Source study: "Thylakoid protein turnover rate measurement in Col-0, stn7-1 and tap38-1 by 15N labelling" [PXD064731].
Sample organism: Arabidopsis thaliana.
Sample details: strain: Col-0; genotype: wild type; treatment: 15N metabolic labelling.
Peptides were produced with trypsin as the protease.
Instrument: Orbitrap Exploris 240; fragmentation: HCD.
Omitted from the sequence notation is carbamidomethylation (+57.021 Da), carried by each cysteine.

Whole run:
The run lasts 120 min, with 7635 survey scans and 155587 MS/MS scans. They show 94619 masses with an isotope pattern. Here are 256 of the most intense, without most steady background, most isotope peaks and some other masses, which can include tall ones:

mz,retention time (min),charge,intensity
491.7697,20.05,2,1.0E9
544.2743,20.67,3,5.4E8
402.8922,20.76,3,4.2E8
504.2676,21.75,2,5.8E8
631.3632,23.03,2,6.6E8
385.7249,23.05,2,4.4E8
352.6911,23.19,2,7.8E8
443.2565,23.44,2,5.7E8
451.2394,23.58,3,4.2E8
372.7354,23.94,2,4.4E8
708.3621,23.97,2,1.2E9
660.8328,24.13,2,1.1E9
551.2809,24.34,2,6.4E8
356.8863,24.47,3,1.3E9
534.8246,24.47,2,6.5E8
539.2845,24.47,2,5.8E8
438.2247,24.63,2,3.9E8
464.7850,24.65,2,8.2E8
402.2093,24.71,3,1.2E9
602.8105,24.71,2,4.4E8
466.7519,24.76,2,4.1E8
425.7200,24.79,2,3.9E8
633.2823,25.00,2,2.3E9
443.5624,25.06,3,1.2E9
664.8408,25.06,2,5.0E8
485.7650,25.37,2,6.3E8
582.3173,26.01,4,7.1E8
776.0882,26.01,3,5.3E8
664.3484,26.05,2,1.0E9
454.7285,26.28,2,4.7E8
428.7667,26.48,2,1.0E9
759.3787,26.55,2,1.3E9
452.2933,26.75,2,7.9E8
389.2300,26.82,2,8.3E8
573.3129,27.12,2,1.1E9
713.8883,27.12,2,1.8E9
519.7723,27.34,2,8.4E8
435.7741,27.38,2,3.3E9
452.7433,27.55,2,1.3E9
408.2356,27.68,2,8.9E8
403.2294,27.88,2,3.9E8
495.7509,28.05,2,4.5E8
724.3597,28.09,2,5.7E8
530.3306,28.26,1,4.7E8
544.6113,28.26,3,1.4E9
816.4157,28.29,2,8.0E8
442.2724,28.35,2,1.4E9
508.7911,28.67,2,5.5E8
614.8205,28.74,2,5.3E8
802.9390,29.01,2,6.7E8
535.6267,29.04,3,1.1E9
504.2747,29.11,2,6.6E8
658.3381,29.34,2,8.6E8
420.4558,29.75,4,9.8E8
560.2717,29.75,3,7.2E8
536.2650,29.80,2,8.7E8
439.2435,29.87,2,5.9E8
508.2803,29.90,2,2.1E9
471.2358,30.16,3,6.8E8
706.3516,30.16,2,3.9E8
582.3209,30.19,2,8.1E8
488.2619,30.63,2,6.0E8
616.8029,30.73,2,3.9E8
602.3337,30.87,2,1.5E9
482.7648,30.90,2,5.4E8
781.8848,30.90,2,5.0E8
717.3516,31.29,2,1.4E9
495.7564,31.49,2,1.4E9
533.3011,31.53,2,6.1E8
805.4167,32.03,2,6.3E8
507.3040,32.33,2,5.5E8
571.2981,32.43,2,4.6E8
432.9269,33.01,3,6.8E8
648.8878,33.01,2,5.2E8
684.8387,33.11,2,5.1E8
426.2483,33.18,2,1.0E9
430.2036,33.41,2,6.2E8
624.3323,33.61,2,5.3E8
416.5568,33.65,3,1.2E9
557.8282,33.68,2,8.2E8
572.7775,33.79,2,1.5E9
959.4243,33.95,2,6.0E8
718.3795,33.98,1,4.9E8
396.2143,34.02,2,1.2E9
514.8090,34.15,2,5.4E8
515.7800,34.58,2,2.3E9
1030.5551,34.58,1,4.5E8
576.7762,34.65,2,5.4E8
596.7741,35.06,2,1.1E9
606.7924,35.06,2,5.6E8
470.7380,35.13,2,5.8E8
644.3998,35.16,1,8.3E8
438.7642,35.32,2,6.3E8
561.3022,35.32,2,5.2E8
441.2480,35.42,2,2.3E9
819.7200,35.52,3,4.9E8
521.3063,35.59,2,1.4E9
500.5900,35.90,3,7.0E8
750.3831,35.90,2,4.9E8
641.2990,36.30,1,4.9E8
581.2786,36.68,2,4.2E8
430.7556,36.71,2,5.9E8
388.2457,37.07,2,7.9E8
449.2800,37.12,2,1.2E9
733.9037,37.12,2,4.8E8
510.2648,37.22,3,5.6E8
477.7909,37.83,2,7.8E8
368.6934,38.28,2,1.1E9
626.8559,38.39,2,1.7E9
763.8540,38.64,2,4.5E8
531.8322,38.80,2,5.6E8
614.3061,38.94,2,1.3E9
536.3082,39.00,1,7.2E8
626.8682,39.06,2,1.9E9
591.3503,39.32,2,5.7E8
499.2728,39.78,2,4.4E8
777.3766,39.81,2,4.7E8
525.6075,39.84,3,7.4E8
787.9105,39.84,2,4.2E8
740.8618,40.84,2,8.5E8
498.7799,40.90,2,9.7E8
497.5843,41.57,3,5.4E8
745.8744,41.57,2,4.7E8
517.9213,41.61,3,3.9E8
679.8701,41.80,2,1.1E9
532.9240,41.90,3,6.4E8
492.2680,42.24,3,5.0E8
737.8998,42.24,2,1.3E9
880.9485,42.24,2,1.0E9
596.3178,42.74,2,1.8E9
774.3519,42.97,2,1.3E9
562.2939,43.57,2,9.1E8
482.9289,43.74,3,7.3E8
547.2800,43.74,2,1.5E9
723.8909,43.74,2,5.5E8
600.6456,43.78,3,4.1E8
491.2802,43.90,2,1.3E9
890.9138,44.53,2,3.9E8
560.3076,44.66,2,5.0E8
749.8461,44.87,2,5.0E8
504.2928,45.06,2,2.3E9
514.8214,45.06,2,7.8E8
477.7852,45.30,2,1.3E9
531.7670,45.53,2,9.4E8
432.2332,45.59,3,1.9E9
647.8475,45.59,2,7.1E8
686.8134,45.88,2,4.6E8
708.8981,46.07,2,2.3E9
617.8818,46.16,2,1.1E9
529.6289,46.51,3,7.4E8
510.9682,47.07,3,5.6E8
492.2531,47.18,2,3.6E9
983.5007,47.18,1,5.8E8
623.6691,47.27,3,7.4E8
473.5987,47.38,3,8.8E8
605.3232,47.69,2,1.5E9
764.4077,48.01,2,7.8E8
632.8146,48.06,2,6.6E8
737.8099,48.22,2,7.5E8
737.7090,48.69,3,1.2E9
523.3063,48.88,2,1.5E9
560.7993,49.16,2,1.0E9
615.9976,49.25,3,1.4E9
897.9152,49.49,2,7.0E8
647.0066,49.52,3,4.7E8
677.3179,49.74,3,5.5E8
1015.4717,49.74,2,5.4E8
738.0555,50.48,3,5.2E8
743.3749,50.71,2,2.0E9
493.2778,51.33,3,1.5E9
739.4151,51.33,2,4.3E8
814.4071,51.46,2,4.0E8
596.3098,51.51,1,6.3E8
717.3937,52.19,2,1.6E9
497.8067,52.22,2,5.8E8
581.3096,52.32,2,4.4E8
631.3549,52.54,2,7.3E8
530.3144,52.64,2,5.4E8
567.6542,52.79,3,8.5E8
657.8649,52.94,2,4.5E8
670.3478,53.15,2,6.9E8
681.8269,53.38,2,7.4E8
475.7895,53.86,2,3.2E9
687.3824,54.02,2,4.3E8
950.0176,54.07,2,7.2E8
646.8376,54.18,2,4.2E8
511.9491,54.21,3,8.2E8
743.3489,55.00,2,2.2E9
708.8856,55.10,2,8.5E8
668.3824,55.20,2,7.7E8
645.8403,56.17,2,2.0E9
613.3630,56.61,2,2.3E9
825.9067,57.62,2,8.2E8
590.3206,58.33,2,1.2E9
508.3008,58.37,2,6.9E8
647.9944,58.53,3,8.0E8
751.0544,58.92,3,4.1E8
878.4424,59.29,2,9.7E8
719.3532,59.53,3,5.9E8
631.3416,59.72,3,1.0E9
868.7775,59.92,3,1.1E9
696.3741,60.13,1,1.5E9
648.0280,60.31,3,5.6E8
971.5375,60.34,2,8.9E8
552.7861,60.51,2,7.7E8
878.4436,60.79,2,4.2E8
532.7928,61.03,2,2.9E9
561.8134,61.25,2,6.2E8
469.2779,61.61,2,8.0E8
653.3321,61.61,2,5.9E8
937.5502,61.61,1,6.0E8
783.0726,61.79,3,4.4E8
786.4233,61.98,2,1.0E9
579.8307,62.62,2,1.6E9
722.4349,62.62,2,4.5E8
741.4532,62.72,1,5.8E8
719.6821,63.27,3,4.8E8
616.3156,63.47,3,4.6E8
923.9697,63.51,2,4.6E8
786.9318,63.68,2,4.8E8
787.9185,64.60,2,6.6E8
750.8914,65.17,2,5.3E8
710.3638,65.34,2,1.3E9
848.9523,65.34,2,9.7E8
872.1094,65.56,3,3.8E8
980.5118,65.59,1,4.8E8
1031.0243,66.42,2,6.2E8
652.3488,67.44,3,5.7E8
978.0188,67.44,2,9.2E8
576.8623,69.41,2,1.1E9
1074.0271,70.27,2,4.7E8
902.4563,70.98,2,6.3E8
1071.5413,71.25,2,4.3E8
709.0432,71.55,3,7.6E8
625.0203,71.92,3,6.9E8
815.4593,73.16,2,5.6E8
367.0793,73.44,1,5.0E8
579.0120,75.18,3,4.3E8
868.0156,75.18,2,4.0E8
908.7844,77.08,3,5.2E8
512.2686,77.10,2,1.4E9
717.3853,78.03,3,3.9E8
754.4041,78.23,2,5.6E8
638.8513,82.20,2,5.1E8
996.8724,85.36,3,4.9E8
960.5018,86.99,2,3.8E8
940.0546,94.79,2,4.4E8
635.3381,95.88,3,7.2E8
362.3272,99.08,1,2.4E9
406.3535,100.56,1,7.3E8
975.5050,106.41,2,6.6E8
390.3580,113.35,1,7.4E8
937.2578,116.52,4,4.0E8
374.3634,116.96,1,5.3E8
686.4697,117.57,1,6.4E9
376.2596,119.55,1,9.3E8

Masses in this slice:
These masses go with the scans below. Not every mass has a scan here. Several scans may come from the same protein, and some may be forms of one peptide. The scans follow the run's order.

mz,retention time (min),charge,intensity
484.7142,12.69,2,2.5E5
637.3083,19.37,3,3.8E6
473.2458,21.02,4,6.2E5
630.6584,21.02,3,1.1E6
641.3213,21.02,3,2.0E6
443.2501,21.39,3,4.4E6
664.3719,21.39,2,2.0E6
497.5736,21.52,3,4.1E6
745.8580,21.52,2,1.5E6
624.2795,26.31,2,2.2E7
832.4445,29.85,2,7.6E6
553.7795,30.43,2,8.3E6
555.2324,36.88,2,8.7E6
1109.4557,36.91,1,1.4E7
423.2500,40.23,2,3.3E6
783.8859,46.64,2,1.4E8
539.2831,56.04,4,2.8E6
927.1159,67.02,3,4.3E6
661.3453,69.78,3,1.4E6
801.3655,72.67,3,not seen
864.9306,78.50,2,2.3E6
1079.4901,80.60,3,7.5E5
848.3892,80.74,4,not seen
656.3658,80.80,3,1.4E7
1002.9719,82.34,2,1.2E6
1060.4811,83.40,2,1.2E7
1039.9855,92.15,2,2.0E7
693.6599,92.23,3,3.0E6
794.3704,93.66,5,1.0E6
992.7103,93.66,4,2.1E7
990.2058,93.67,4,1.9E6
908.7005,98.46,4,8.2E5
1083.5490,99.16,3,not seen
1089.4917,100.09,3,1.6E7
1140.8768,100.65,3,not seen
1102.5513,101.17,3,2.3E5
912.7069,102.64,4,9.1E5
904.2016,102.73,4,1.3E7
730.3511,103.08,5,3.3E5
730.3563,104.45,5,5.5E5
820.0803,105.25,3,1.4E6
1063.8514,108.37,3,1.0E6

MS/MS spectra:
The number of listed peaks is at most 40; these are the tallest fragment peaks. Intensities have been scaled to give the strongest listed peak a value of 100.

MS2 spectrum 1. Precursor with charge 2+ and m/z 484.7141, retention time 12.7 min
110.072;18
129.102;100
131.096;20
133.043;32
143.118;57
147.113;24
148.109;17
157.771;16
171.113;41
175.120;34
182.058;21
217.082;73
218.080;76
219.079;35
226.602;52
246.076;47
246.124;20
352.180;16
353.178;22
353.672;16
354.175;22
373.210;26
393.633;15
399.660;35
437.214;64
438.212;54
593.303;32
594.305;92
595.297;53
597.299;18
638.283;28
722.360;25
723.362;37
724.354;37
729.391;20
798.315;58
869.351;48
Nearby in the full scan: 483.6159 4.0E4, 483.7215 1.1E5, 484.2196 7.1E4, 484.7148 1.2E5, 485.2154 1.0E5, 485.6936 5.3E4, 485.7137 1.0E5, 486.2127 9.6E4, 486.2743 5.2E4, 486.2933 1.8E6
Ranked matches:
1) VACETCTK (prob. 80%)
Source protein: S-adenosylmethionine synthase 4 (METK4, Q9LUT2) (or a close relative), if the peptide is right
Ions assigned: y1-H2O (129.102), imm C(cam) (133.043), a2 (143.118), y1 (147.113), b2 (171.113), y6++ (399.660), y5 (638.283), y6 (798.315), y7 (869.351)

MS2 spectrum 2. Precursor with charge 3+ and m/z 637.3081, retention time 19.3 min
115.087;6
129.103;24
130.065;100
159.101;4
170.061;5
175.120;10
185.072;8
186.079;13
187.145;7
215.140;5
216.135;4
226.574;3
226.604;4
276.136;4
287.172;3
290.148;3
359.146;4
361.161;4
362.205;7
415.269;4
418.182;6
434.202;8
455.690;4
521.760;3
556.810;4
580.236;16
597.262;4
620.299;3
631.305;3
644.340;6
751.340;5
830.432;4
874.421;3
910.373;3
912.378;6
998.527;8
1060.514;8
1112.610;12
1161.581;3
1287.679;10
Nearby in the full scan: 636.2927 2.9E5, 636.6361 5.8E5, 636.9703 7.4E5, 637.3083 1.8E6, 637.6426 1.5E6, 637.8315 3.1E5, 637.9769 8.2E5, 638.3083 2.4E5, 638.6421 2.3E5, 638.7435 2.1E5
Ranked matches:
1) KASKPTGPSGSPW(+31.99)YGSDR (prob. 40%)
Source protein: a variant or close relative of Chlorophyll a-b binding protein 2, chloroplastic (LHCB1.1, P0CJ48), if the peptide is right
Ions assigned: y1 (175.120), b3 (287.172), y2 (290.148), b4 (415.269), y4 (434.202), y5-NH3 (580.236), y5 (597.262), precursor-H2O+++ (631.305), y7 (912.378), b11 (998.527)

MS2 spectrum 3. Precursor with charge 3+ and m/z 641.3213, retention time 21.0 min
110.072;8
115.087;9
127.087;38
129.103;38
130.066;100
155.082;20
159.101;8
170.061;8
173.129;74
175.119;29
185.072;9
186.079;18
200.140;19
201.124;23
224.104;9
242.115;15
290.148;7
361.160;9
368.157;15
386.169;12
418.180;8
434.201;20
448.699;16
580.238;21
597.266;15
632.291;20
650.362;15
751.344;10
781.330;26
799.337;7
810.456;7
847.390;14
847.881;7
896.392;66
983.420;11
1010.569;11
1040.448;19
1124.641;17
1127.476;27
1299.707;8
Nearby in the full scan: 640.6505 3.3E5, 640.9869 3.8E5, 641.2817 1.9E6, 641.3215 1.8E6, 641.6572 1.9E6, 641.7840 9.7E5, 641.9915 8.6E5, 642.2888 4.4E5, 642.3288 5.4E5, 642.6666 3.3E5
Ranked matches:
1) TVAKPKGPSGSPW(+31.99)YGSDR (prob. 40%)
Source protein: Chlorophyll a-b binding protein 2, chloroplastic (LHCB1.1, P0CJ48) (or a close relative), if the peptide is right
Ions assigned: a2 (173.129), y1 (175.119), b2 (201.124), internal GPS-H2O (224.104), internal GPS (242.115), y2 (290.148), y4 (434.201), y5-NH3 (580.238), y5 (597.266), b11 (1010.569)

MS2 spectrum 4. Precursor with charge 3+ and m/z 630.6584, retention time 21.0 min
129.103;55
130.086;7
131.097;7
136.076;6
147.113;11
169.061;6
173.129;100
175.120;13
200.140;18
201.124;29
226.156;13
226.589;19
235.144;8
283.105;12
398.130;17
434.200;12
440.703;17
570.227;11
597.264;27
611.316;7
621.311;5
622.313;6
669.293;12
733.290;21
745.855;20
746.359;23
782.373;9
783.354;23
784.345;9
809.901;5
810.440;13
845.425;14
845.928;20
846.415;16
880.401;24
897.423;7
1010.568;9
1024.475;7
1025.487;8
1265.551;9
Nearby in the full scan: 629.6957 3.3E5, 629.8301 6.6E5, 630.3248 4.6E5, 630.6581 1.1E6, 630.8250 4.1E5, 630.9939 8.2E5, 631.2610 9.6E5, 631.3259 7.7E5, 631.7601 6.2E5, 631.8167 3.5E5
Ranked matches:
1) TVAKPKGPSGSPWYGSDR (prob. 99%)
Source protein: Chlorophyll a-b binding protein 2, chloroplastic (LHCB1.1, P0CJ48) (or a close relative)
Ions assigned: imm Y (136.076), a2 (173.129), y1 (175.120), internal AK (200.140), b2 (201.124), internal KP (226.156), y4 (434.200), y7++ (440.703), y5 (597.264), y14++ (745.855), y14++ isotope (746.359), y6 (783.354), y15++ (809.901), y16++ (845.425), y16++ isotope (845.928), y7 (880.401), b11 (1010.568), y12 (1265.551)

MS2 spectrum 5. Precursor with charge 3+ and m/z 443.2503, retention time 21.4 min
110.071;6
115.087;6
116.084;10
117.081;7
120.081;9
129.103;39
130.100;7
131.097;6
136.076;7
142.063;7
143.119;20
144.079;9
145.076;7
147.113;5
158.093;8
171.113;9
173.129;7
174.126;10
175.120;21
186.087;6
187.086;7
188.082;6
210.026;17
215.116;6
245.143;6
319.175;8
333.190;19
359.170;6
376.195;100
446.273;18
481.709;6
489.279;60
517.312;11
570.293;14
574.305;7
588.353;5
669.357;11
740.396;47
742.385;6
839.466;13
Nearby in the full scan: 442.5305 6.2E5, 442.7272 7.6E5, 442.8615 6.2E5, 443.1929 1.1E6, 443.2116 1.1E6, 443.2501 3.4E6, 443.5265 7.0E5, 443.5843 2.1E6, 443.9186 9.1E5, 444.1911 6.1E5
Ranked matches:
1) AVKPAASDVLGSGR (prob. 90%)
Source protein: a variant or close relative of Chlorophyll a-b binding protein 2, chloroplastic (LHCB1.1, P0CJ48)
Ions assigned: a2 (143.119), y1-NH3 (158.093), b2 (171.113), y1 (175.120), y2-NH3 (215.116), y5++ (245.143), y3 (319.175), y4-NH3 (359.170), y4 (376.195), y5 (489.279), y6 (588.353), b8 (740.396), b9 (839.466)

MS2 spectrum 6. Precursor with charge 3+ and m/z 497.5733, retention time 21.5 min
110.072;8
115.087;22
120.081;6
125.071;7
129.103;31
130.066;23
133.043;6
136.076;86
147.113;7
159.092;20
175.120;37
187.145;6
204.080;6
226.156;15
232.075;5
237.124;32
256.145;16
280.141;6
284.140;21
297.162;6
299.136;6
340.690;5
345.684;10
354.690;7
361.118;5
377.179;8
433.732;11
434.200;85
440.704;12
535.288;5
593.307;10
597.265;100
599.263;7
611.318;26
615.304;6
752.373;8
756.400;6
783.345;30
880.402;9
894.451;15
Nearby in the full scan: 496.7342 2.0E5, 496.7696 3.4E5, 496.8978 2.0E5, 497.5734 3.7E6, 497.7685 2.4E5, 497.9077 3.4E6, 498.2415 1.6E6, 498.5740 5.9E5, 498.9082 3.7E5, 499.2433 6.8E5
Relative to scan 4, this peptide measures about 399.26 Da lighter. Shared peaks include that scan's y1, y4, y5, y6, y7 and y7++. Shifted by that mass: that scan's b11 to 611.318 (b7 here).
Ranked matches:
1) PKGPSGSPWYGSDR (prob. 99%)
Source protein: Chlorophyll a-b binding protein 2, chloroplastic (LHCB1.1, P0CJ48) (or a close relative)
Ions assigned: imm Y (136.076), imm W (159.092), y1 (175.120), b2 (226.156), internal PW-CO (256.145), internal PW (284.140), y5++ (299.136), b8-H2O++ (345.684), b8++ (354.690), y3 (377.179), y4 (434.200), y7++ (440.704), b7-H2O (593.307), y5 (597.265), b7 (611.318), y6 (783.345), y7 (880.402), b9 (894.451)

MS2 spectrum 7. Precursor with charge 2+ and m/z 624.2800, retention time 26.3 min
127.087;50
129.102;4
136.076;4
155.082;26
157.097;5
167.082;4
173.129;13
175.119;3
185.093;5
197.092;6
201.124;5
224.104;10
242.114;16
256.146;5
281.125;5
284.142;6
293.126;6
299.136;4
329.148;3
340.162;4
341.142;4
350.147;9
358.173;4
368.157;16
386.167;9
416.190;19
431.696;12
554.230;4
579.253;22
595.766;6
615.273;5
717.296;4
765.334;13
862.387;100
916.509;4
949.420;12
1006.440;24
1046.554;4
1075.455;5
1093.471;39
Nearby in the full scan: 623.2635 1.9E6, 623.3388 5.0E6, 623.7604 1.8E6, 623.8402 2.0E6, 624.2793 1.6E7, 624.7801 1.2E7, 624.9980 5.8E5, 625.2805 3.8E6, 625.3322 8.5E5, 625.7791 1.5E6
Ranked matches:
1) GPSGSPWYGSD(-18.01)R (prob. 75%)
2) GPSGSPWYGS(-18.01)DR (prob. 15%)
The site of the modification is ambiguous.
Source protein: Chlorophyll a-b binding protein 2, chloroplastic (LHCB1.1, P0CJ48) (or a close relative)
Ions assigned, taking the likeliest candidate: a2 (127.087), imm Y (136.076), b2 (155.082), internal PS-CO (157.097), internal PS-H2O (167.082), y1 (175.119), internal PS (185.093), b3-H2O (224.104), b3 (242.114), internal PW-CO (256.146), b4-H2O (281.125), internal PW (284.142), b4 (299.136), internal PSGS (329.148), a5 (358.173), b5-H2O (368.157), b5 (386.167), y4 (416.190), y7++ (431.696), y5 (579.253), y11++ (595.766), precursor-H2O++ (615.273), y6 (765.334), y7 (862.387), y8 (949.420), y9 (1006.440), y10-H2O (1075.455), y10 (1093.471)

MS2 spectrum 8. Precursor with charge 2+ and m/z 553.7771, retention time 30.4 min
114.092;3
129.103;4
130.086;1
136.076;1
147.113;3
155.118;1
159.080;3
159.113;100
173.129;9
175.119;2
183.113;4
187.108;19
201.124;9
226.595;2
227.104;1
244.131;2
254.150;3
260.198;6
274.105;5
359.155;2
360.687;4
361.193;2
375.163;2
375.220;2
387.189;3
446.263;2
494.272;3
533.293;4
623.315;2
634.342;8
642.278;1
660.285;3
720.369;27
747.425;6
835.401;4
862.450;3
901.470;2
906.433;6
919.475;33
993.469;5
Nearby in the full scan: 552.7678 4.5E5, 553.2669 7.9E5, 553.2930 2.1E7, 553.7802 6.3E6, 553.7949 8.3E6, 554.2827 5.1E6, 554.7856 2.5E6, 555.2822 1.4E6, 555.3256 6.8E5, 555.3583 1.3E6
Ranked matches:
1) LSADPETFAR (prob. 99%)
Source protein: Chlorophyll a-b binding protein 2, chloroplastic (LHCB1.1, P0CJ48) (or a close relative)
Ions assigned: a2 (173.129), y1 (175.119), b2-H2O (183.113), b2 (201.124), b3-H2O (254.150), internal SAD (274.105), y6++ (360.687), b4 (387.189), y4 (494.272), y5 (623.315), y6 (720.369), y7 (835.401), y8 (906.433), y9 (993.469)

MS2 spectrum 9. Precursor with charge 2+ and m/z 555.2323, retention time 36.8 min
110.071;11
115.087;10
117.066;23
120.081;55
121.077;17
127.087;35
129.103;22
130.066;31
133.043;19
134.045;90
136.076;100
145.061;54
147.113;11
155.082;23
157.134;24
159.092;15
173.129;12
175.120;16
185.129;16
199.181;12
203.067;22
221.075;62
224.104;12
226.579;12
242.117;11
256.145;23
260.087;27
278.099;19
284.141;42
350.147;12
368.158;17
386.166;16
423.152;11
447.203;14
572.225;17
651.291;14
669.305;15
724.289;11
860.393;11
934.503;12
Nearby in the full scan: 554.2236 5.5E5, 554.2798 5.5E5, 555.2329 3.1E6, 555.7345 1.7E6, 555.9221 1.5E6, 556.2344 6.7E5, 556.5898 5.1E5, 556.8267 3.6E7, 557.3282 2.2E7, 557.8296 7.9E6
Ranked matches:
1) GPSGSPWYGSD (prob. 99%)
Source protein: Chlorophyll a-b binding protein 2, chloroplastic (LHCB1.1, P0CJ48) (or a close relative)
Ions assigned: internal SG-CO (117.066), a2 (127.087), y1 (134.045), imm Y (136.076), internal SG (145.061), b2 (155.082), imm W (159.092), y2-H2O (203.067), y2 (221.075), b3-H2O (224.104), b3 (242.117), internal PW-CO (256.145), y3-H2O (260.087), y3 (278.099), internal PW (284.141), b5-H2O (368.158), b5 (386.166), y4-H2O (423.152), internal PWY (447.203), b7-H2O (651.291), b7 (669.305), y6 (724.289)

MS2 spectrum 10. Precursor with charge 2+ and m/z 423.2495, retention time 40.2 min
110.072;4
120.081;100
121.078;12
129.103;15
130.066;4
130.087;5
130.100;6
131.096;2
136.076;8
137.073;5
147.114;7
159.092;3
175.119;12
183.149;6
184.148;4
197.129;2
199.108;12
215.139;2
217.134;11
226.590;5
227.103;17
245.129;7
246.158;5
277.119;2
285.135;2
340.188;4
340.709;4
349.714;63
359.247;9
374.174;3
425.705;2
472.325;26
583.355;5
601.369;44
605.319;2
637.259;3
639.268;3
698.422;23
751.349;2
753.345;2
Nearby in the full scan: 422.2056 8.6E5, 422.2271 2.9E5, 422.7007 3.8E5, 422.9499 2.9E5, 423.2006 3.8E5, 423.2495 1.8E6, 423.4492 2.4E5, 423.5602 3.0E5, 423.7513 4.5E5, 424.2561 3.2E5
Ranked matches:
1) FPELLAR (prob. 99%)
Source protein: Chlorophyll a-b binding protein 2, chloroplastic (LHCB1.1, P0CJ48) (or a close relative)
Ions assigned: imm F (120.081), y1 (175.119), internal PE-CO (199.108), a2 (217.134), internal PE (227.103), b2 (245.129), y2 (246.158), internal PEL (340.188), y6-H2O++ (340.709), y6++ (349.714), b3 (374.174), y4 (472.325), y5-H2O (583.355), y5 (601.369), y6 (698.422)

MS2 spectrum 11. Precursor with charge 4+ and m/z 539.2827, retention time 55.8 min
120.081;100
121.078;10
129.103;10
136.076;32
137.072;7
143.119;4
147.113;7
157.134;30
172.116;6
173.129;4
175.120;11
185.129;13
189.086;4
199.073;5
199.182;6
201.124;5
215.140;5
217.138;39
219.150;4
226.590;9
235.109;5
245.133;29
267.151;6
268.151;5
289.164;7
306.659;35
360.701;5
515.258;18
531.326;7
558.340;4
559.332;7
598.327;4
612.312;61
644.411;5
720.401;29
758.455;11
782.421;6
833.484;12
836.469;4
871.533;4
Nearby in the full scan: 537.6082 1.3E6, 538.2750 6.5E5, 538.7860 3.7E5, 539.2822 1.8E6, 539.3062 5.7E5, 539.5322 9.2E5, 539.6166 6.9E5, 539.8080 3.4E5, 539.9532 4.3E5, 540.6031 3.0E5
Ranked matches:
1) ESFDFRPGM(+15.99)ISINLDLKR (prob. 90%)
Source protein: S-adenosylmethionine synthase 4 (METK4, Q9LUT2)
Ions assigned: imm F (120.081), y1 (175.120), a2 (189.086), b2-H2O (199.073), y4 (531.326), y5 (644.411), y6 (758.455), y7 (871.533)

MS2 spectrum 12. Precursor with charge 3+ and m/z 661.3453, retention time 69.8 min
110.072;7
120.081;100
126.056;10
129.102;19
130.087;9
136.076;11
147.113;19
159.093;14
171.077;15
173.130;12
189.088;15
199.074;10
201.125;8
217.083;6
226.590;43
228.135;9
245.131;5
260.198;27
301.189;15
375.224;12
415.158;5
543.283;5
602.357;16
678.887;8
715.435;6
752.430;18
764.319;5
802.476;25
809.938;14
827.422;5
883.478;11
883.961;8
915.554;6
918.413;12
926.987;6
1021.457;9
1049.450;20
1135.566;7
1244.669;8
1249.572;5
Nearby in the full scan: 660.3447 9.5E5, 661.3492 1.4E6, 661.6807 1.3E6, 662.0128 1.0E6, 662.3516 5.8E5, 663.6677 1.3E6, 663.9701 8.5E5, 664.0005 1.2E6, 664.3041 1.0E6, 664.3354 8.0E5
Ranked matches:
1) ESFDFRPGMISINLDLK (prob. 99%)
Source protein: S-adenosylmethionine synthase 4 (METK4, Q9LUT2)
Ions assigned: imm F (120.081), y1-H2O (129.102), y1-NH3 (130.087), y1 (147.113), internal IS-CO (173.130), a2 (189.088), b2-H2O (199.074), internal IS (201.125), b2 (217.083), internal IN (228.135), internal MI (245.131), y2 (260.198), y3 (375.224), y5 (602.357), y12++ (678.887), y6 (715.435), y13++ (752.430), y7 (802.476), y14++ (809.938), y15++ (883.478), y8 (915.554), b8-H2O (918.413), y16++ (926.987), b9-H2O (1049.450), b11-H2O (1249.572)

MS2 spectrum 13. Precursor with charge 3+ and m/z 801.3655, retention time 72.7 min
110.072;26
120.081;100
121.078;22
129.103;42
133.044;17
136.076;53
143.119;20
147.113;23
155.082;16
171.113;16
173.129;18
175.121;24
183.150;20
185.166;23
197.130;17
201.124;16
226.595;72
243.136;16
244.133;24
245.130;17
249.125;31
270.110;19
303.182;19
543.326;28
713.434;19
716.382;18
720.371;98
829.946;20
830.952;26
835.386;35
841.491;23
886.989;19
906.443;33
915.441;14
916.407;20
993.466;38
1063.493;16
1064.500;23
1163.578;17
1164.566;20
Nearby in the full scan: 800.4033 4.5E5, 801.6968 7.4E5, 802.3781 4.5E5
Against scan 8, the neutral mass is about 1295.54 Da heavier. Shared peaks include that scan's y1, y6, y7, y8 and y9.
Ranked matches:
1) EFPGDYGWDTAGLSADPETFAR (prob. 90%)
Source protein: Chlorophyll a-b binding protein 2, chloroplastic (LHCB1.1, P0CJ48) (or a close relative)
Ions assigned: imm F (120.081), imm Y (136.076), y1 (175.121), a2 (249.125), internal PGD (270.110), y6 (720.371), y7 (835.386), y8 (906.443), y9 (993.466), y20++ (1063.493), y11 (1163.578)

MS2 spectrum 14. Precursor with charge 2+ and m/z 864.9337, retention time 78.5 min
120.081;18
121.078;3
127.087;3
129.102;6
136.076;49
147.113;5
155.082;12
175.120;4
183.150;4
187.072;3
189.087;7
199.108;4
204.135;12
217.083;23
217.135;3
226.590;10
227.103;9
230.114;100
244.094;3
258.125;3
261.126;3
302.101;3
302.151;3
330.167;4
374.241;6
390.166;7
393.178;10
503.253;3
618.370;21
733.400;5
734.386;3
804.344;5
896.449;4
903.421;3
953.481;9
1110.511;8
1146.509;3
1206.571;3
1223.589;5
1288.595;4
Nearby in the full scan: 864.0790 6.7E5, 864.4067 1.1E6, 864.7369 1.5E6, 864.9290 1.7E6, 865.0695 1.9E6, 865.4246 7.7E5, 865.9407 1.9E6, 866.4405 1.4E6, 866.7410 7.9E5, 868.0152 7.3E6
Ranked matches:
1) VAGNGPLGEAEDLLYPGG (prob. 90%)
Source protein: Chlorophyll a-b binding protein 2, chloroplastic (LHCB1.1, P0CJ48) (or a close relative)
Ions assigned: internal GP-CO (127.087), imm Y (136.076), internal GP (155.082), internal GE (187.072), y3 (230.114), internal YP (261.126), y4 (393.178), b12 (1110.511), b13-NH3 (1206.571), b13 (1223.589)

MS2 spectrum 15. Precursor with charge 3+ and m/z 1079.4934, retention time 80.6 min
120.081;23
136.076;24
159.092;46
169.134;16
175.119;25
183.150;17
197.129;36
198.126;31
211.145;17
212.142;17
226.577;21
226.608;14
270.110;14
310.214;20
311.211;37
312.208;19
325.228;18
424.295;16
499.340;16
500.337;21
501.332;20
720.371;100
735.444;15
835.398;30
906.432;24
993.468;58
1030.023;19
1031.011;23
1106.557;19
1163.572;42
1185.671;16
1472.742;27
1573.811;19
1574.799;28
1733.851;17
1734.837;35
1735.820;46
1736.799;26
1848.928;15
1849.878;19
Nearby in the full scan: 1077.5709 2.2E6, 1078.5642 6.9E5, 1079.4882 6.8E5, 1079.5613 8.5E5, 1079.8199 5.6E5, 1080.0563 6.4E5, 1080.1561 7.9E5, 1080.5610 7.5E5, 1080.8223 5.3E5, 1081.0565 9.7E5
Against scan 13, the neutral mass is about 834.38 Da heavier. Recurring here: that scan's y1, y6, y8, y9 and y11.
Ranked matches:
1) ESPSYLTGEFPGDYGWDTAGLSADPETFAR (prob. 60%)
Source protein: Chlorophyll a-b binding protein 2, chloroplastic (LHCB1.1, P0CJ48) (or a close relative), if the peptide is right
Ions assigned: imm F (120.081), imm Y (136.076), imm W (159.092), y1 (175.119), internal PGD (270.110), y6 (720.371), b8 (835.398), y8 (906.432), y9 (993.468), y10 (1106.557), y11 (1163.572)

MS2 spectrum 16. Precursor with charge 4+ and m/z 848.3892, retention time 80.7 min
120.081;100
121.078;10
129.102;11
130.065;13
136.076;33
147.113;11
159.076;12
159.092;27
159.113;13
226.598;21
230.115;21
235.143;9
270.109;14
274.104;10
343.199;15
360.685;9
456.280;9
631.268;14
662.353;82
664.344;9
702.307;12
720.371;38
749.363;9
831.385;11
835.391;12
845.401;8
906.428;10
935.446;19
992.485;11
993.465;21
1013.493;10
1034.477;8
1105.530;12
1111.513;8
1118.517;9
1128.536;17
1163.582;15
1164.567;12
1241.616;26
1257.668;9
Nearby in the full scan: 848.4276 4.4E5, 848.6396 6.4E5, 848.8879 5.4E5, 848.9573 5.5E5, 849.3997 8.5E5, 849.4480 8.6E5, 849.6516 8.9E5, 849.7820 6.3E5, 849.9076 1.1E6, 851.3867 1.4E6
Against scan 13, the neutral mass is about 988.45 Da heavier. Recurring here: scan 13's y6, y7, y8, y9 and y11.
Ranked matches:
1) SGEPPSYLTGEFPGDYGWDTAGLSADPETFAR (prob. 90%)
Source protein: a variant or close relative of Chlorophyll a-b binding protein 2, chloroplastic (LHCB1.1, P0CJ48)
Ions assigned: imm F (120.081), imm Y (136.076), internal TG (159.076), imm W (159.092), internal TAG (230.115), internal PGD (270.109), b3 (274.104), internal TAGL (343.199), y6++ (360.685), y6 (720.371), b8 (831.385), y7 (835.391), y8 (906.428), y9 (993.465), b11 (1118.517), y11 (1163.582)

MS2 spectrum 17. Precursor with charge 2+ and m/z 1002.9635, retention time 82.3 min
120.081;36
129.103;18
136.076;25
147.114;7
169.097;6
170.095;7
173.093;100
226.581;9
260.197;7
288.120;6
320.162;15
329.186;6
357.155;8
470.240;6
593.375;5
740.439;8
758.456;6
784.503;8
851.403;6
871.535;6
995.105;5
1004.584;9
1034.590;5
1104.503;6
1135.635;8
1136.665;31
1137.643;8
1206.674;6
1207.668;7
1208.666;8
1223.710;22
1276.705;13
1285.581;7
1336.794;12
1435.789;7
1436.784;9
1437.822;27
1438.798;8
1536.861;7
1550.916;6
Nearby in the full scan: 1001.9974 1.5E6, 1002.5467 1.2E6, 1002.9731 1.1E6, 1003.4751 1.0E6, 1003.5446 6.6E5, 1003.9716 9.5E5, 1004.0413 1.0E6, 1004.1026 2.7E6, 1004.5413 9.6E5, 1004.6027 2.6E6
Ranked matches:
1) YLGPFSGESPSYLTGEFPG (prob. 60%)
Source protein: Chlorophyll a-b binding protein 2, chloroplastic (LHCB1.1, P0CJ48) (or a close relative), if the peptide is right
Ions assigned: imm F (120.081), imm Y (136.076), y2 (173.093), internal TGE (288.120), y3 (320.162), b8 (851.403), b11-H2O (1104.503), b12 (1285.581)

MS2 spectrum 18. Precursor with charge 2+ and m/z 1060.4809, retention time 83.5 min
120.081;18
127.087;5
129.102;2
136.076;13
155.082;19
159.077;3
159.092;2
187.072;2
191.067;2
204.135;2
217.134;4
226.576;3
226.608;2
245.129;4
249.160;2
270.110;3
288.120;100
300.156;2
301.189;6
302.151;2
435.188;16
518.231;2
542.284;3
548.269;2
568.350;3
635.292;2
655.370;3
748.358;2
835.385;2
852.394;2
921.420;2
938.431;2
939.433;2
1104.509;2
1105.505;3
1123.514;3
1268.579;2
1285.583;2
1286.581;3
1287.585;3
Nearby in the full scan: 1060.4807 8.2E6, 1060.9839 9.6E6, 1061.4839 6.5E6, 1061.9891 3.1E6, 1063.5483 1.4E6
Ranked matches:
1) YLGPFSGESPSYLTGEFPGD (prob. 90%)
Source protein: Chlorophyll a-b binding protein 2, chloroplastic (LHCB1.1, P0CJ48) (or a close relative)
Ions assigned: imm F (120.081), internal GP-CO (127.087), imm Y (136.076), internal GP (155.082), internal TG (159.077), internal GE (187.072), y2 (191.067), internal PF-CO (217.134), internal PF (245.129), a2 (249.160), y3-H2O (270.110), y3 (288.120), internal GPF (302.151), y4 (435.188), y8 (835.385), b9 (938.431), b9 isotope (939.433), b11-H2O (1104.509), b12 (1285.583), b12 isotope (1286.581), b12 2nd isotope (1287.585)

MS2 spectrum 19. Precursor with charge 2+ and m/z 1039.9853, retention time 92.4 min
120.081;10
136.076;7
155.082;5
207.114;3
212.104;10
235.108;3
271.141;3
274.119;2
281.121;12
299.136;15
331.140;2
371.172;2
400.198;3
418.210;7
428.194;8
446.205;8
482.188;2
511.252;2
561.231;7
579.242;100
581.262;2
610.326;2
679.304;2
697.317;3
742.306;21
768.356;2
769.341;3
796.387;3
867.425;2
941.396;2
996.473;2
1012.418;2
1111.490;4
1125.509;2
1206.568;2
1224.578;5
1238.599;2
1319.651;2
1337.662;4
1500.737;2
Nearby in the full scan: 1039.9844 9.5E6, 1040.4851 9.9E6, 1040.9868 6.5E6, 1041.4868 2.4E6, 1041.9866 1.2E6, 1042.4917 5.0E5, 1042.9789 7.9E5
Ranked matches:
1) VAGDGPLGEAEDLLYPGGSFD (prob. 90%)
Source protein: Chlorophyll a-b binding protein 2, chloroplastic (LHCB1.1, P0CJ48) (or a close relative)
Ions assigned: imm F (120.081), imm Y (136.076), internal GP (155.082), internal SF-CO (207.114), internal PGG (212.104), internal SF (235.108), internal PGGS (299.136), internal PGGSF (446.205), y5 (482.188), y6-H2O (561.231), y6 (579.242), b7 (610.326), y7 (742.306), b9 (796.387), b10 (867.425), b11 (996.473), b12 (1111.490), b13-H2O (1206.568), b13 (1224.578), b14-H2O (1319.651), b14 (1337.662), b15 (1500.737)

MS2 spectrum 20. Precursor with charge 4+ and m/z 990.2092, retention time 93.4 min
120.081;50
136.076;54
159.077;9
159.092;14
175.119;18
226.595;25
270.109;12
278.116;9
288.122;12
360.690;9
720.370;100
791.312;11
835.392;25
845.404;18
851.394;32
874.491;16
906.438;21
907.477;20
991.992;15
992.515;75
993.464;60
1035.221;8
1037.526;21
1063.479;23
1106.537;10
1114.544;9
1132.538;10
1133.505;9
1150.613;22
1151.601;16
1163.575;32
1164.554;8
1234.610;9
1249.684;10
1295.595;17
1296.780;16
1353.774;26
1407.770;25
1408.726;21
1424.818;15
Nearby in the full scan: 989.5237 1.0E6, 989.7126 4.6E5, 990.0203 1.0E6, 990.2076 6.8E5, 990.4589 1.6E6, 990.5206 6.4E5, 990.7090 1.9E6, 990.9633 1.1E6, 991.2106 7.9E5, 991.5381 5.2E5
Compared with scan 13, the neutral mass is about 1555.73 Da heavier. The peaks in common include that scan's y1, y6, y7, y8, y9, y11 and y20++.
Ranked matches:
1) YLGPFSGESPSYLTGEFPGDYGWDTAGLSADPETFAR (prob. 90%)
Source protein: Chlorophyll a-b binding protein 2, chloroplastic (LHCB1.1, P0CJ48) (or a close relative)
Ions assigned: imm F (120.081), imm Y (136.076), internal TG (159.077), imm W (159.092), y1 (175.119), internal PGD (270.109), internal TGE (288.122), y6++ (360.690), y6 (720.370), y7 (835.392), b8 (851.394), y8 (906.438), y9 (993.464), y20++ (1063.479), y10 (1106.537), y11 (1163.575), y12 (1234.610)

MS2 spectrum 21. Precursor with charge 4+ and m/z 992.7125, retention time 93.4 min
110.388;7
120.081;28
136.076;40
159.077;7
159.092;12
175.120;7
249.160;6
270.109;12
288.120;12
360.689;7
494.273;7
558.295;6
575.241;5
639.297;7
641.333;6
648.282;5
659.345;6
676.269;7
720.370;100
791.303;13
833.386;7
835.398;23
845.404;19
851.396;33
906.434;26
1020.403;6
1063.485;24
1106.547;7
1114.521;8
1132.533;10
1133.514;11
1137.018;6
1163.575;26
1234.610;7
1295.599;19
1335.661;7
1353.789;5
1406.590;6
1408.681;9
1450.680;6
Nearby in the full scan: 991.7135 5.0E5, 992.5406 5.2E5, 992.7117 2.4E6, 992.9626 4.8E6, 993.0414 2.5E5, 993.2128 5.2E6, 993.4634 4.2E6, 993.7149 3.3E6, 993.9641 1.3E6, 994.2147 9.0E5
Compared with scan 16, this peptide measures about 577.29 Da heavier. Shared peaks include scan 16's y6, y6++, y7, y8 and y11. Moved by the same mass: scan 16's b3 to 851.396 (b8 here), b8 to 1408.681 (b13 here).
Ranked matches:
1) YLGPFSGEPPSYLTGEFPGDYGWDTAGLSADPETFAR (prob. 90%)
Source protein: a variant or close relative of Chlorophyll a-b binding protein 2, chloroplastic (LHCB1.1, P0CJ48)
Ions assigned: imm F (120.081), imm Y (136.076), internal TG (159.077), imm W (159.092), y1 (175.120), a2 (249.160), internal PGD (270.109), internal TGE (288.120), y6++ (360.689), y4 (494.273), internal PPSYL (558.295), internal PPSYLT (659.345), y6 (720.370), b8-H2O (833.386), y7 (835.398), b8 (851.396), y8 (906.434), y20++ (1063.485), y10 (1106.547), b11-H2O (1114.521), b11 (1132.533), y21++ (1137.018), y11 (1163.575), y12 (1234.610), b12 (1295.599), y13 (1335.661), b13 (1408.681), y14 (1450.680)

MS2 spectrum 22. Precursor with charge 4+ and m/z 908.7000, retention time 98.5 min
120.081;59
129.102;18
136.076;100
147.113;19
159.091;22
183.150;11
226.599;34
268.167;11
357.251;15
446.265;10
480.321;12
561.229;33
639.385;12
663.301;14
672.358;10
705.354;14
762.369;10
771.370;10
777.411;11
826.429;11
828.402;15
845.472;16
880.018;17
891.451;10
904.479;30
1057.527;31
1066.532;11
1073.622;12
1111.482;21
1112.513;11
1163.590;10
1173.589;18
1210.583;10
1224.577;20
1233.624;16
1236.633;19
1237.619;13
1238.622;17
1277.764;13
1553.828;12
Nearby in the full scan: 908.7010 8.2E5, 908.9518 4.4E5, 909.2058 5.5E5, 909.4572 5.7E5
Ranked matches:
1) VAGDGPLGEAEDLLYPGGSFDPLGLATDPEAFAELK (prob. 55%)
Source protein: Chlorophyll a-b binding protein 2, chloroplastic (LHCB1.1, P0CJ48) (or a close relative), if the peptide is right
Ions assigned: imm F (120.081), y1-H2O (129.102), imm Y (136.076), y1 (147.113), internal GPL (268.167), internal PGGSFD (561.229), y15-H2O++ (777.411), y8 (904.479), y21-H2O++ (1057.527), y21++ (1066.532), y11-H2O (1173.589), b13 (1224.577), y15-H2O (1553.828)

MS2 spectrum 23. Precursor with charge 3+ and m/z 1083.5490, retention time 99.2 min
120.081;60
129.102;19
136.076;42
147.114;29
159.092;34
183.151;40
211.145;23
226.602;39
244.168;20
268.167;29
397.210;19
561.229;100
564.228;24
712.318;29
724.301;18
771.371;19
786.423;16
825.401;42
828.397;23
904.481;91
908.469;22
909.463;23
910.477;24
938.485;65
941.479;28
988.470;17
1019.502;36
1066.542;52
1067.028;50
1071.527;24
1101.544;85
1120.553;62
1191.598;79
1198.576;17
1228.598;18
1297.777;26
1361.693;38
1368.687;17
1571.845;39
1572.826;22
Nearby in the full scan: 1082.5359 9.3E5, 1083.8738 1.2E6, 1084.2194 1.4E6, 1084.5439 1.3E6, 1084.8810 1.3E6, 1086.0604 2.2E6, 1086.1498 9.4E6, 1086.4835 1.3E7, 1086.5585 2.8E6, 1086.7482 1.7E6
Ranked matches:
1) PLGESEDLLYPGGSFDPLGLATDPEAFAELK (prob. 90%)
Source protein: a variant or close relative of Chlorophyll a-b binding protein 2, chloroplastic (LHCB1.1, P0CJ48)
Ions assigned: imm F (120.081), y1-H2O (129.102), imm Y (136.076), y1 (147.114), a2 (183.151), b2 (211.145), b3 (268.167), b4 (397.210), y15++ (786.423), y8 (904.481), y17-H2O++ (908.469), y9 (1019.502), y21++ (1066.542), y10 (1120.553), y11 (1191.598), y13 (1361.693), y15 (1571.845)

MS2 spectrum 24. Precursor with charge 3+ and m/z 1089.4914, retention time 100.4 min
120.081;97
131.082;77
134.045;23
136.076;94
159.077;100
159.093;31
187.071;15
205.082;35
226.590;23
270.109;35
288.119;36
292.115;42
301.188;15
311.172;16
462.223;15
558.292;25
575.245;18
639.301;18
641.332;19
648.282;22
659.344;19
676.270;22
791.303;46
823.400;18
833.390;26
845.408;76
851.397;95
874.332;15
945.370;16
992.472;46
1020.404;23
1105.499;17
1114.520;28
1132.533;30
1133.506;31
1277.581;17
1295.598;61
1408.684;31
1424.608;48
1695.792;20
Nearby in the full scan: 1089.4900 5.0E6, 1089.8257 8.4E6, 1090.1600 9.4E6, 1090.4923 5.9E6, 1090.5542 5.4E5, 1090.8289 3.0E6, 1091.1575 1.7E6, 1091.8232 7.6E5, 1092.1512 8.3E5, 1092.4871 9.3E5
Against scan 21, the neutral mass is about 701.37 Da lighter. Recurring here: that scan's b8, b11, b12 and b13.
Ranked matches:
1) YLGPFSGEPPSYLTGEFPGDYGWDTAGLSAD (prob. 90%)
Source protein: a variant or close relative of Chlorophyll a-b binding protein 2, chloroplastic (LHCB1.1, P0CJ48)
Ions assigned: imm F (120.081), internal TG-CO (131.082), y1 (134.045), imm Y (136.076), internal TG (159.077), imm W (159.093), y2-H2O (187.071), y2 (205.082), internal PGD (270.109), internal TGE (288.119), y3 (292.115), y5 (462.223), internal PPSYL (558.292), internal PPSYLT (659.344), internal PGDYGW (676.270), a8 (823.400), b8-H2O (833.390), b8 (851.397), b11-H2O (1114.520), b11 (1132.533), b12-H2O (1277.581), b12 (1295.598), b13 (1408.684), y14 (1424.608), b16 (1695.792)

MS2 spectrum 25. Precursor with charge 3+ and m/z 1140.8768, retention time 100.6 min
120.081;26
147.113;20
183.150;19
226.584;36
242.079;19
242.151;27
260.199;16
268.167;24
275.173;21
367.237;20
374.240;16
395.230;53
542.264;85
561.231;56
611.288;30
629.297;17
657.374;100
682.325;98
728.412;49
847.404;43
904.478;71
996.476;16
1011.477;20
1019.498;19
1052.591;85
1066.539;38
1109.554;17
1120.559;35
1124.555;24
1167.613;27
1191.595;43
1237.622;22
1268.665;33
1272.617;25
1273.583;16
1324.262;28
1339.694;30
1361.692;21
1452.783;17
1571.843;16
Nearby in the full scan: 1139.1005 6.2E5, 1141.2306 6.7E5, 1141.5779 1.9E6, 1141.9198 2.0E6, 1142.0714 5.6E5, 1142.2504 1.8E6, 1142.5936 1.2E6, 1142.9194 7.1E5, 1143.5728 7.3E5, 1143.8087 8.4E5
Relative to scan 23, the neutral mass is about 171.98 Da heavier. Shared peaks include scan 23's y1, y8, y9, y10, y11, y13, y15 and y21++.
Ranked matches:
1) DGPLGESEDLLYPGGSFDPLGLATDPEAFAELK (prob. 90%)
Source protein: a variant or close relative of Chlorophyll a-b binding protein 2, chloroplastic (LHCB1.1, P0CJ48)
Ions assigned: imm F (120.081), y1 (147.113), internal GLA (242.151), y2 (260.199), internal GPL (268.167), internal PGGSFD (561.231), y8 (904.478), y9 (1019.498), y21++ (1066.539), y10 (1120.559), y11 (1191.595), y13 (1361.692), y15 (1571.843)

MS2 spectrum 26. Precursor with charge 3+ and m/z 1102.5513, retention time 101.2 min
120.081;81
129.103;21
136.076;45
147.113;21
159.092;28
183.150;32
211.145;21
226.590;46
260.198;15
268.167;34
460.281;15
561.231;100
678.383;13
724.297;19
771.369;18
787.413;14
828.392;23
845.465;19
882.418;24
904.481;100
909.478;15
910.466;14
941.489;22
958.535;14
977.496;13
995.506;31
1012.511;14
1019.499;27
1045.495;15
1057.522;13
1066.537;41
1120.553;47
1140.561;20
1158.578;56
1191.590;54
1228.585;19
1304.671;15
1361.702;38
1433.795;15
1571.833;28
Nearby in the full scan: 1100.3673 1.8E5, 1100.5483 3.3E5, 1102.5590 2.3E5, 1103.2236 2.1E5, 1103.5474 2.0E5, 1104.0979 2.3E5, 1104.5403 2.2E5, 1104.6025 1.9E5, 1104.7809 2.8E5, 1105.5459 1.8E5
Against scan 23, the neutral mass is about 57.01 Da heavier. The peaks in common include that scan's y1, y8, y9, y10, y11, y13, y15 and y21++.
Ranked matches:
1) GPLGESEDLLYPGGSFDPLGLATDPEAFAELK (prob. 90%)
Source protein: a variant or close relative of Chlorophyll a-b binding protein 2, chloroplastic (LHCB1.1, P0CJ48)
Ions assigned: imm F (120.081), y1-H2O (129.103), imm Y (136.076), y1 (147.113), internal PL-CO (183.150), internal PL (211.145), y2 (260.198), b3 (268.167), y4 (460.281), internal PGGSFD (561.231), y6 (678.383), y8 (904.481), y9 (1019.499), y21-H2O++ (1057.522), y21++ (1066.537), y10 (1120.553), y11 (1191.590), y12 (1304.671), y13 (1361.702), y15 (1571.833)

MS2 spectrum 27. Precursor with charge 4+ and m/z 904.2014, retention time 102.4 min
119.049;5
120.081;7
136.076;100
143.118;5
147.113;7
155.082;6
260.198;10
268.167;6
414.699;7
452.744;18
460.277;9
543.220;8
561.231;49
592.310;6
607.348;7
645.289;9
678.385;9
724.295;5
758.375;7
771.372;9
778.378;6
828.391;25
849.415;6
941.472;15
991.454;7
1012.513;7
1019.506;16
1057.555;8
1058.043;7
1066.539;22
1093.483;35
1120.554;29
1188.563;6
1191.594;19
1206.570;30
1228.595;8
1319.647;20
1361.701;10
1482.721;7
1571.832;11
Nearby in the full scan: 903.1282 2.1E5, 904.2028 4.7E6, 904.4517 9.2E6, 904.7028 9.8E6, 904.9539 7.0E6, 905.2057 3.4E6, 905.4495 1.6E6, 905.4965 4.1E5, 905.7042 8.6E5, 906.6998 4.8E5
Ranked matches:
1) VAGN(-17.03)GPLGEAEDLLYPGGSFDPLGLATDPEAFAELK (prob. 65%)
Source protein: Chlorophyll a-b binding protein 2, chloroplastic (LHCB1.1, P0CJ48) (or a close relative), if the peptide is right
Ions assigned: imm F (120.081), imm Y (136.076), a2 (143.118), y1 (147.113), internal GP (155.082), y2 (260.198), internal GPL (268.167), y8++ (452.744), y4 (460.277), internal PGGSFD (561.231), b7 (592.310), y5 (607.348), internal PEAFAE (645.289), y6 (678.385), b9 (778.378), b10 (849.415), y9 (1019.506), y21++ (1066.539), b12 (1093.483), y10 (1120.554), b13-H2O (1188.563), y11 (1191.594), b13 (1206.570), b14 (1319.647), y13 (1361.701), b15 (1482.721), y15 (1571.832)

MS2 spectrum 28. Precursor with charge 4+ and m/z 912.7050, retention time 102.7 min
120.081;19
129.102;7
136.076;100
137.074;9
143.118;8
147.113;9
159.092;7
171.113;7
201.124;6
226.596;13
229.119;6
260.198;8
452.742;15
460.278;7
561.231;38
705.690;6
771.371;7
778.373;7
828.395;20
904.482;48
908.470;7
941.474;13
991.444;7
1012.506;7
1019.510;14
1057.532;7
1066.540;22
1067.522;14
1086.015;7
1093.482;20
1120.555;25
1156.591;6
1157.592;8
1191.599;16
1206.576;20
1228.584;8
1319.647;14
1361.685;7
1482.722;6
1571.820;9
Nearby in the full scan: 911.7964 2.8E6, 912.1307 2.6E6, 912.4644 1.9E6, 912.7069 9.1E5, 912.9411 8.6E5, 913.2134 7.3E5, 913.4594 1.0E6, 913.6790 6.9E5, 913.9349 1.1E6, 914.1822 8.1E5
Compared with scan 25, this peptide measures about 227.18 Da heavier. The peaks in common include that scan's y2, y8, y9, y10, y11, y13, y15 and y21++.
Ranked matches:
1) VAGDGPLGESEDLLYPGGSFDPLGLATDPEAFAELK (prob. 90%)
Source protein: a variant or close relative of Chlorophyll a-b binding protein 2, chloroplastic (LHCB1.1, P0CJ48)
Ions assigned: imm F (120.081), y1-H2O (129.102), imm Y (136.076), a2 (143.118), y1 (147.113), b2 (171.113), internal DL-CO (201.124), internal DL (229.119), y2 (260.198), y8++ (452.742), y4 (460.278), internal PGGSFD (561.231), b9-H2O (778.373), y8 (904.482), y17-H2O++ (908.470), y9 (1019.510), y21-H2O++ (1057.532), y21++ (1066.540), y10 (1120.555), y11 (1191.599), y13 (1361.685), y28-NH3++ (1482.722), y15 (1571.820)

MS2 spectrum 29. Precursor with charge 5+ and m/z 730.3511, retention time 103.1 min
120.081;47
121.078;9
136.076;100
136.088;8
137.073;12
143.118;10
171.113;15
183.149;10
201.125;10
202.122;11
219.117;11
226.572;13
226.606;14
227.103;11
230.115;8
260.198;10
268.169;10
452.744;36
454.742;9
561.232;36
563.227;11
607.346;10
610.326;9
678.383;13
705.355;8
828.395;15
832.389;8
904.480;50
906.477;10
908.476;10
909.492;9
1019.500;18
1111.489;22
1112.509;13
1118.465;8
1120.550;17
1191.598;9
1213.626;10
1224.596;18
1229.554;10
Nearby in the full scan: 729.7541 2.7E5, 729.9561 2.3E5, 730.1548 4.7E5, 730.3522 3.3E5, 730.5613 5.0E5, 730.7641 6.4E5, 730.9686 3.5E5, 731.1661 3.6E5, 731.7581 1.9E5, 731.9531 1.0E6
The same neutral mass as scan 28, at another charge and at about the same time. Recurring here: that scan's b2, y2, y8, y8++, y9, y10 and y11.
Ranked matches:
1) VAGDGPLGESEDLLYPGGSFDPLGLATDPEAFAELK (prob. 90%)
Source protein: a variant or close relative of Chlorophyll a-b binding protein 2, chloroplastic (LHCB1.1, P0CJ48)
Ions assigned: imm F (120.081), imm Y (136.076), a2 (143.118), b2 (171.113), internal PE (227.103), y2 (260.198), internal GPL (268.169), y8++ (452.744), internal PGGSFD (561.232), y5 (607.346), b7 (610.326), y6 (678.383), y8 (904.480), y9 (1019.500), y10 (1120.550), y11 (1191.598)

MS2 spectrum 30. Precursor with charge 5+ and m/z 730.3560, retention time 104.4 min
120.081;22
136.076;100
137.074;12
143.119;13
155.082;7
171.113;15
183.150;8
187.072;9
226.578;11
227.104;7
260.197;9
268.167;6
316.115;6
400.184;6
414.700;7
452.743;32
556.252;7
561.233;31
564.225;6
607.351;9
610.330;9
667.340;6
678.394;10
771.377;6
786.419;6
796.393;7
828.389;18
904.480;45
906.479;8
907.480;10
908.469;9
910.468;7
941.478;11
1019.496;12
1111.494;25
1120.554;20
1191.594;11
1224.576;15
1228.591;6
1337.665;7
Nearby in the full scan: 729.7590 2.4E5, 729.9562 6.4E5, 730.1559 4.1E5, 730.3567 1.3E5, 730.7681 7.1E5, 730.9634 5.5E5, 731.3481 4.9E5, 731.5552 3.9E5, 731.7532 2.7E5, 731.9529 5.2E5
Same precursor as scan 29. Shared peaks include scan 29's y2, y5, y6, y8, y8++, y9, y10 and y11.
Ranked matches:
1) VAGDGPLGESEDLLYPGGSFDPLGLATDPEAFAELK (prob. 90%)
Source protein: a variant or close relative of Chlorophyll a-b binding protein 2, chloroplastic (LHCB1.1, P0CJ48)
Ions assigned: imm F (120.081), imm Y (136.076), a2 (143.119), internal GP (155.082), b2 (171.113), internal GE (187.072), internal PE (227.104), y2 (260.197), internal GPL (268.167), b5 (400.184), y8++ (452.743), internal PGGSFD (561.233), y5 (607.351), b7 (610.330), b8 (667.340), y6 (678.394), y15++ (786.419), b9 (796.393), y8 (904.480), y17-H2O++ (908.469), y9 (1019.496), y10 (1120.554), y11 (1191.594)

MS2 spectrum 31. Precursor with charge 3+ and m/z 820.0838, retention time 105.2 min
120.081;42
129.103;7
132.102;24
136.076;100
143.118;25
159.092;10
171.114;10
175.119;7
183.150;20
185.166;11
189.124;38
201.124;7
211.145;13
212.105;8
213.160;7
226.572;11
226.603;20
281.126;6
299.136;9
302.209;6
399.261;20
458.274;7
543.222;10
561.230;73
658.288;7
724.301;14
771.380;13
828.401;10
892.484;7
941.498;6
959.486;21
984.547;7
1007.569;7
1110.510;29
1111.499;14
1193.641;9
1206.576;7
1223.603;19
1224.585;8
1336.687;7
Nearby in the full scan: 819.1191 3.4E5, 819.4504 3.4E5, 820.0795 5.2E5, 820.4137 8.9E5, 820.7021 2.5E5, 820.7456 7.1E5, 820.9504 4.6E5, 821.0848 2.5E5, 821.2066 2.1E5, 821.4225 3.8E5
Against scan 14, the neutral mass is about 729.38 Da heavier. The peaks in common include scan 14's b12 and b13. Moved by the same mass: that scan's y3 to 959.486 (y10 here).
Ranked matches:
1) VAGNGPLGEAEDLLYPGGSFDPLGL (prob. 90%)
Source protein: Chlorophyll a-b binding protein 2, chloroplastic (LHCB1.1, P0CJ48) (or a close relative)
Ions assigned: imm F (120.081), y1 (132.102), imm Y (136.076), a2 (143.118), b2 (171.114), internal PL-CO (183.150), y2 (189.124), internal PL (211.145), internal PGG (212.105), internal PGGS (299.136), y3 (302.209), y4 (399.261), internal PGGSFD (561.230), y10 (959.486), b12 (1110.510), b13-NH3 (1206.576), b13 (1223.603), b14 (1336.687)

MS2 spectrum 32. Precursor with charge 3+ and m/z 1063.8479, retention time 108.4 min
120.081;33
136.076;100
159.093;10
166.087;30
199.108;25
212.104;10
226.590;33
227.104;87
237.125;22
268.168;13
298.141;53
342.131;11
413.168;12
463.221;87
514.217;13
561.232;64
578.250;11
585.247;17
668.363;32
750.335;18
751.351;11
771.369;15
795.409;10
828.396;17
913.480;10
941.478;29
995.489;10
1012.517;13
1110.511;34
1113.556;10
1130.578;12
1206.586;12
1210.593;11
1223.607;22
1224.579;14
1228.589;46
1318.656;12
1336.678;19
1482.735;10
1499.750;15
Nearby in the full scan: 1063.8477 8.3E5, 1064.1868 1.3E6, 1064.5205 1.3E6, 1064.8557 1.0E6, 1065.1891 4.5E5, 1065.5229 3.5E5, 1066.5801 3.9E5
Against scan 31, the neutral mass is about 731.29 Da heavier. Shared peaks include scan 31's b12, b13 and b14. Shifted by that mass: that scan's y4 to 1130.578 (y11 here).
Ranked matches:
1) VAGNGPLGEAEDLLYPGGSFDPLGLATDPEAF (prob. 90%)
Source protein: Chlorophyll a-b binding protein 2, chloroplastic (LHCB1.1, P0CJ48) (or a close relative)
Ions assigned: imm F (120.081), imm Y (136.076), y1 (166.087), internal PE-CO (199.108), internal PGG (212.104), internal PE (227.104), y2 (237.125), internal GPL (268.168), internal PEA (298.141), internal DPE (342.131), internal DPEA (413.168), y4 (463.221), internal PGGSFD (561.232), y5 (578.250), y7 (750.335), b9 (795.409), b11 (995.489), b12 (1110.511), y11 (1130.578), b13 (1223.607), b14 (1336.678), b15-NH3 (1482.735), b15 (1499.750)

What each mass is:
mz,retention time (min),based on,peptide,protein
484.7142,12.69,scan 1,VACETCTK (uncertain),"METK4 (or a close relative), if the peptide is right"
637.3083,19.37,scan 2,KASKPTGPSGSPW(+31.99)YGSDR (only a guess),"a variant or close relative of LHCB1.1, if the peptide is right"
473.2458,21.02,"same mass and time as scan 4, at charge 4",TVAKPKGPSGSPWYGSDR,LHCB1.1 (or a close relative)
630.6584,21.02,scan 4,TVAKPKGPSGSPWYGSDR,LHCB1.1 (or a close relative)
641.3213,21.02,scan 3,TVAKPKGPSGSPW(+31.99)YGSDR (only a guess),"LHCB1.1 (or a close relative), if the peptide is right"
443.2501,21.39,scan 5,AVKPAASDVLGSGR,a variant or close relative of LHCB1.1
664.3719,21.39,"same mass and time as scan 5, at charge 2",AVKPAASDVLGSGR,a variant or close relative of LHCB1.1
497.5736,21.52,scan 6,PKGPSGSPWYGSDR,LHCB1.1 (or a close relative)
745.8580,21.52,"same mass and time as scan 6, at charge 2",PKGPSGSPWYGSDR,LHCB1.1 (or a close relative)
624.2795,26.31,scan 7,GPSGSPWYGSD(-18.01)R (site uncertain),LHCB1.1 (or a close relative)
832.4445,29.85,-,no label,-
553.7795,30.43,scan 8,LSADPETFAR,LHCB1.1 (or a close relative)
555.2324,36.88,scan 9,GPSGSPWYGSD,LHCB1.1 (or a close relative)
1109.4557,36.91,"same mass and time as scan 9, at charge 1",GPSGSPWYGSD,LHCB1.1 (or a close relative)
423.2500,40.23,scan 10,FPELLAR,LHCB1.1 (or a close relative)
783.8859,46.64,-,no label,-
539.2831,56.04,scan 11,ESFDFRPGM(+15.99)ISINLDLKR,METK4
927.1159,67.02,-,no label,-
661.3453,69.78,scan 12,ESFDFRPGMISINLDLK,METK4
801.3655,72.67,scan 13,EFPGDYGWDTAGLSADPETFAR,LHCB1.1 (or a close relative)
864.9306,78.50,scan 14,VAGNGPLGEAEDLLYPGG,LHCB1.1 (or a close relative)
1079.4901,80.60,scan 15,ESPSYLTGEFPGDYGWDTAGLSADPETFAR (uncertain),"LHCB1.1 (or a close relative), if the peptide is right"
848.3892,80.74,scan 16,SGEPPSYLTGEFPGDYGWDTAGLSADPETFAR,a variant or close relative of LHCB1.1
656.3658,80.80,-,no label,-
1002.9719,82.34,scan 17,YLGPFSGESPSYLTGEFPG (uncertain),"LHCB1.1 (or a close relative), if the peptide is right"
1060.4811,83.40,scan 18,YLGPFSGESPSYLTGEFPGD,LHCB1.1 (or a close relative)
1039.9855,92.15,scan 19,VAGDGPLGEAEDLLYPGGSFD,LHCB1.1 (or a close relative)
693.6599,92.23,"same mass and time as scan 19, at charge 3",VAGDGPLGEAEDLLYPGGSFD,LHCB1.1 (or a close relative)
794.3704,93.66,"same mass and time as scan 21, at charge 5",YLGPFSGEPPSYLTGEFPGDYGWDTAGLSADPETFAR,a variant or close relative of LHCB1.1
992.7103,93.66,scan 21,YLGPFSGEPPSYLTGEFPGDYGWDTAGLSADPETFAR,a variant or close relative of LHCB1.1
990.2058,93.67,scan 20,YLGPFSGESPSYLTGEFPGDYGWDTAGLSADPETFAR,LHCB1.1 (or a close relative)
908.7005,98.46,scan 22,VAGDGPLGEAEDLLYPGGSFDPLGLATDPEAFAELK (uncertain),"LHCB1.1 (or a close relative), if the peptide is right"
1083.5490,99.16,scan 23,PLGESEDLLYPGGSFDPLGLATDPEAFAELK,a variant or close relative of LHCB1.1
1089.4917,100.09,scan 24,YLGPFSGEPPSYLTGEFPGDYGWDTAGLSAD,a variant or close relative of LHCB1.1
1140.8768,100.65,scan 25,DGPLGESEDLLYPGGSFDPLGLATDPEAFAELK,a variant or close relative of LHCB1.1
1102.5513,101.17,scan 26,GPLGESEDLLYPGGSFDPLGLATDPEAFAELK,a variant or close relative of LHCB1.1
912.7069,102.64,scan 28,VAGDGPLGESEDLLYPGGSFDPLGLATDPEAFAELK,a variant or close relative of LHCB1.1
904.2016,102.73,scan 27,VAGN(-17.03)GPLGEAEDLLYPGGSFDPLGLATDPEAFAELK (uncertain),"LHCB1.1 (or a close relative), if the peptide is right"
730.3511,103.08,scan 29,VAGDGPLGESEDLLYPGGSFDPLGLATDPEAFAELK,a variant or close relative of LHCB1.1
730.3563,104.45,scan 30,VAGDGPLGESEDLLYPGGSFDPLGLATDPEAFAELK,a variant or close relative of LHCB1.1
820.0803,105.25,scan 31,VAGNGPLGEAEDLLYPGGSFDPLGL,LHCB1.1 (or a close relative)
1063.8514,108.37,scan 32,VAGNGPLGEAEDLLYPGGSFDPLGLATDPEAF,LHCB1.1 (or a close relative)

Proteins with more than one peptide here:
- Scans 4, 5, 6, 7, 8, 9, 10, 13, 14, 16, 18, 19, 20, 21, 23, 24, 25, 26, 28, 29, 30, 31 and 32: 21 peptides of Chlorophyll a-b binding protein 2, chloroplastic (LHCB1.1, P0CJ48) or of its close relatives. Scans 2, 3, 15, 17, 22 and 27 may belong here too.
- Scans 11 and 12: 2 peptides of S-adenosylmethionine synthase 4 (METK4, Q9LUT2). These scans cover residues 339-356 of its 393 residues. Scan 1 may belong here too.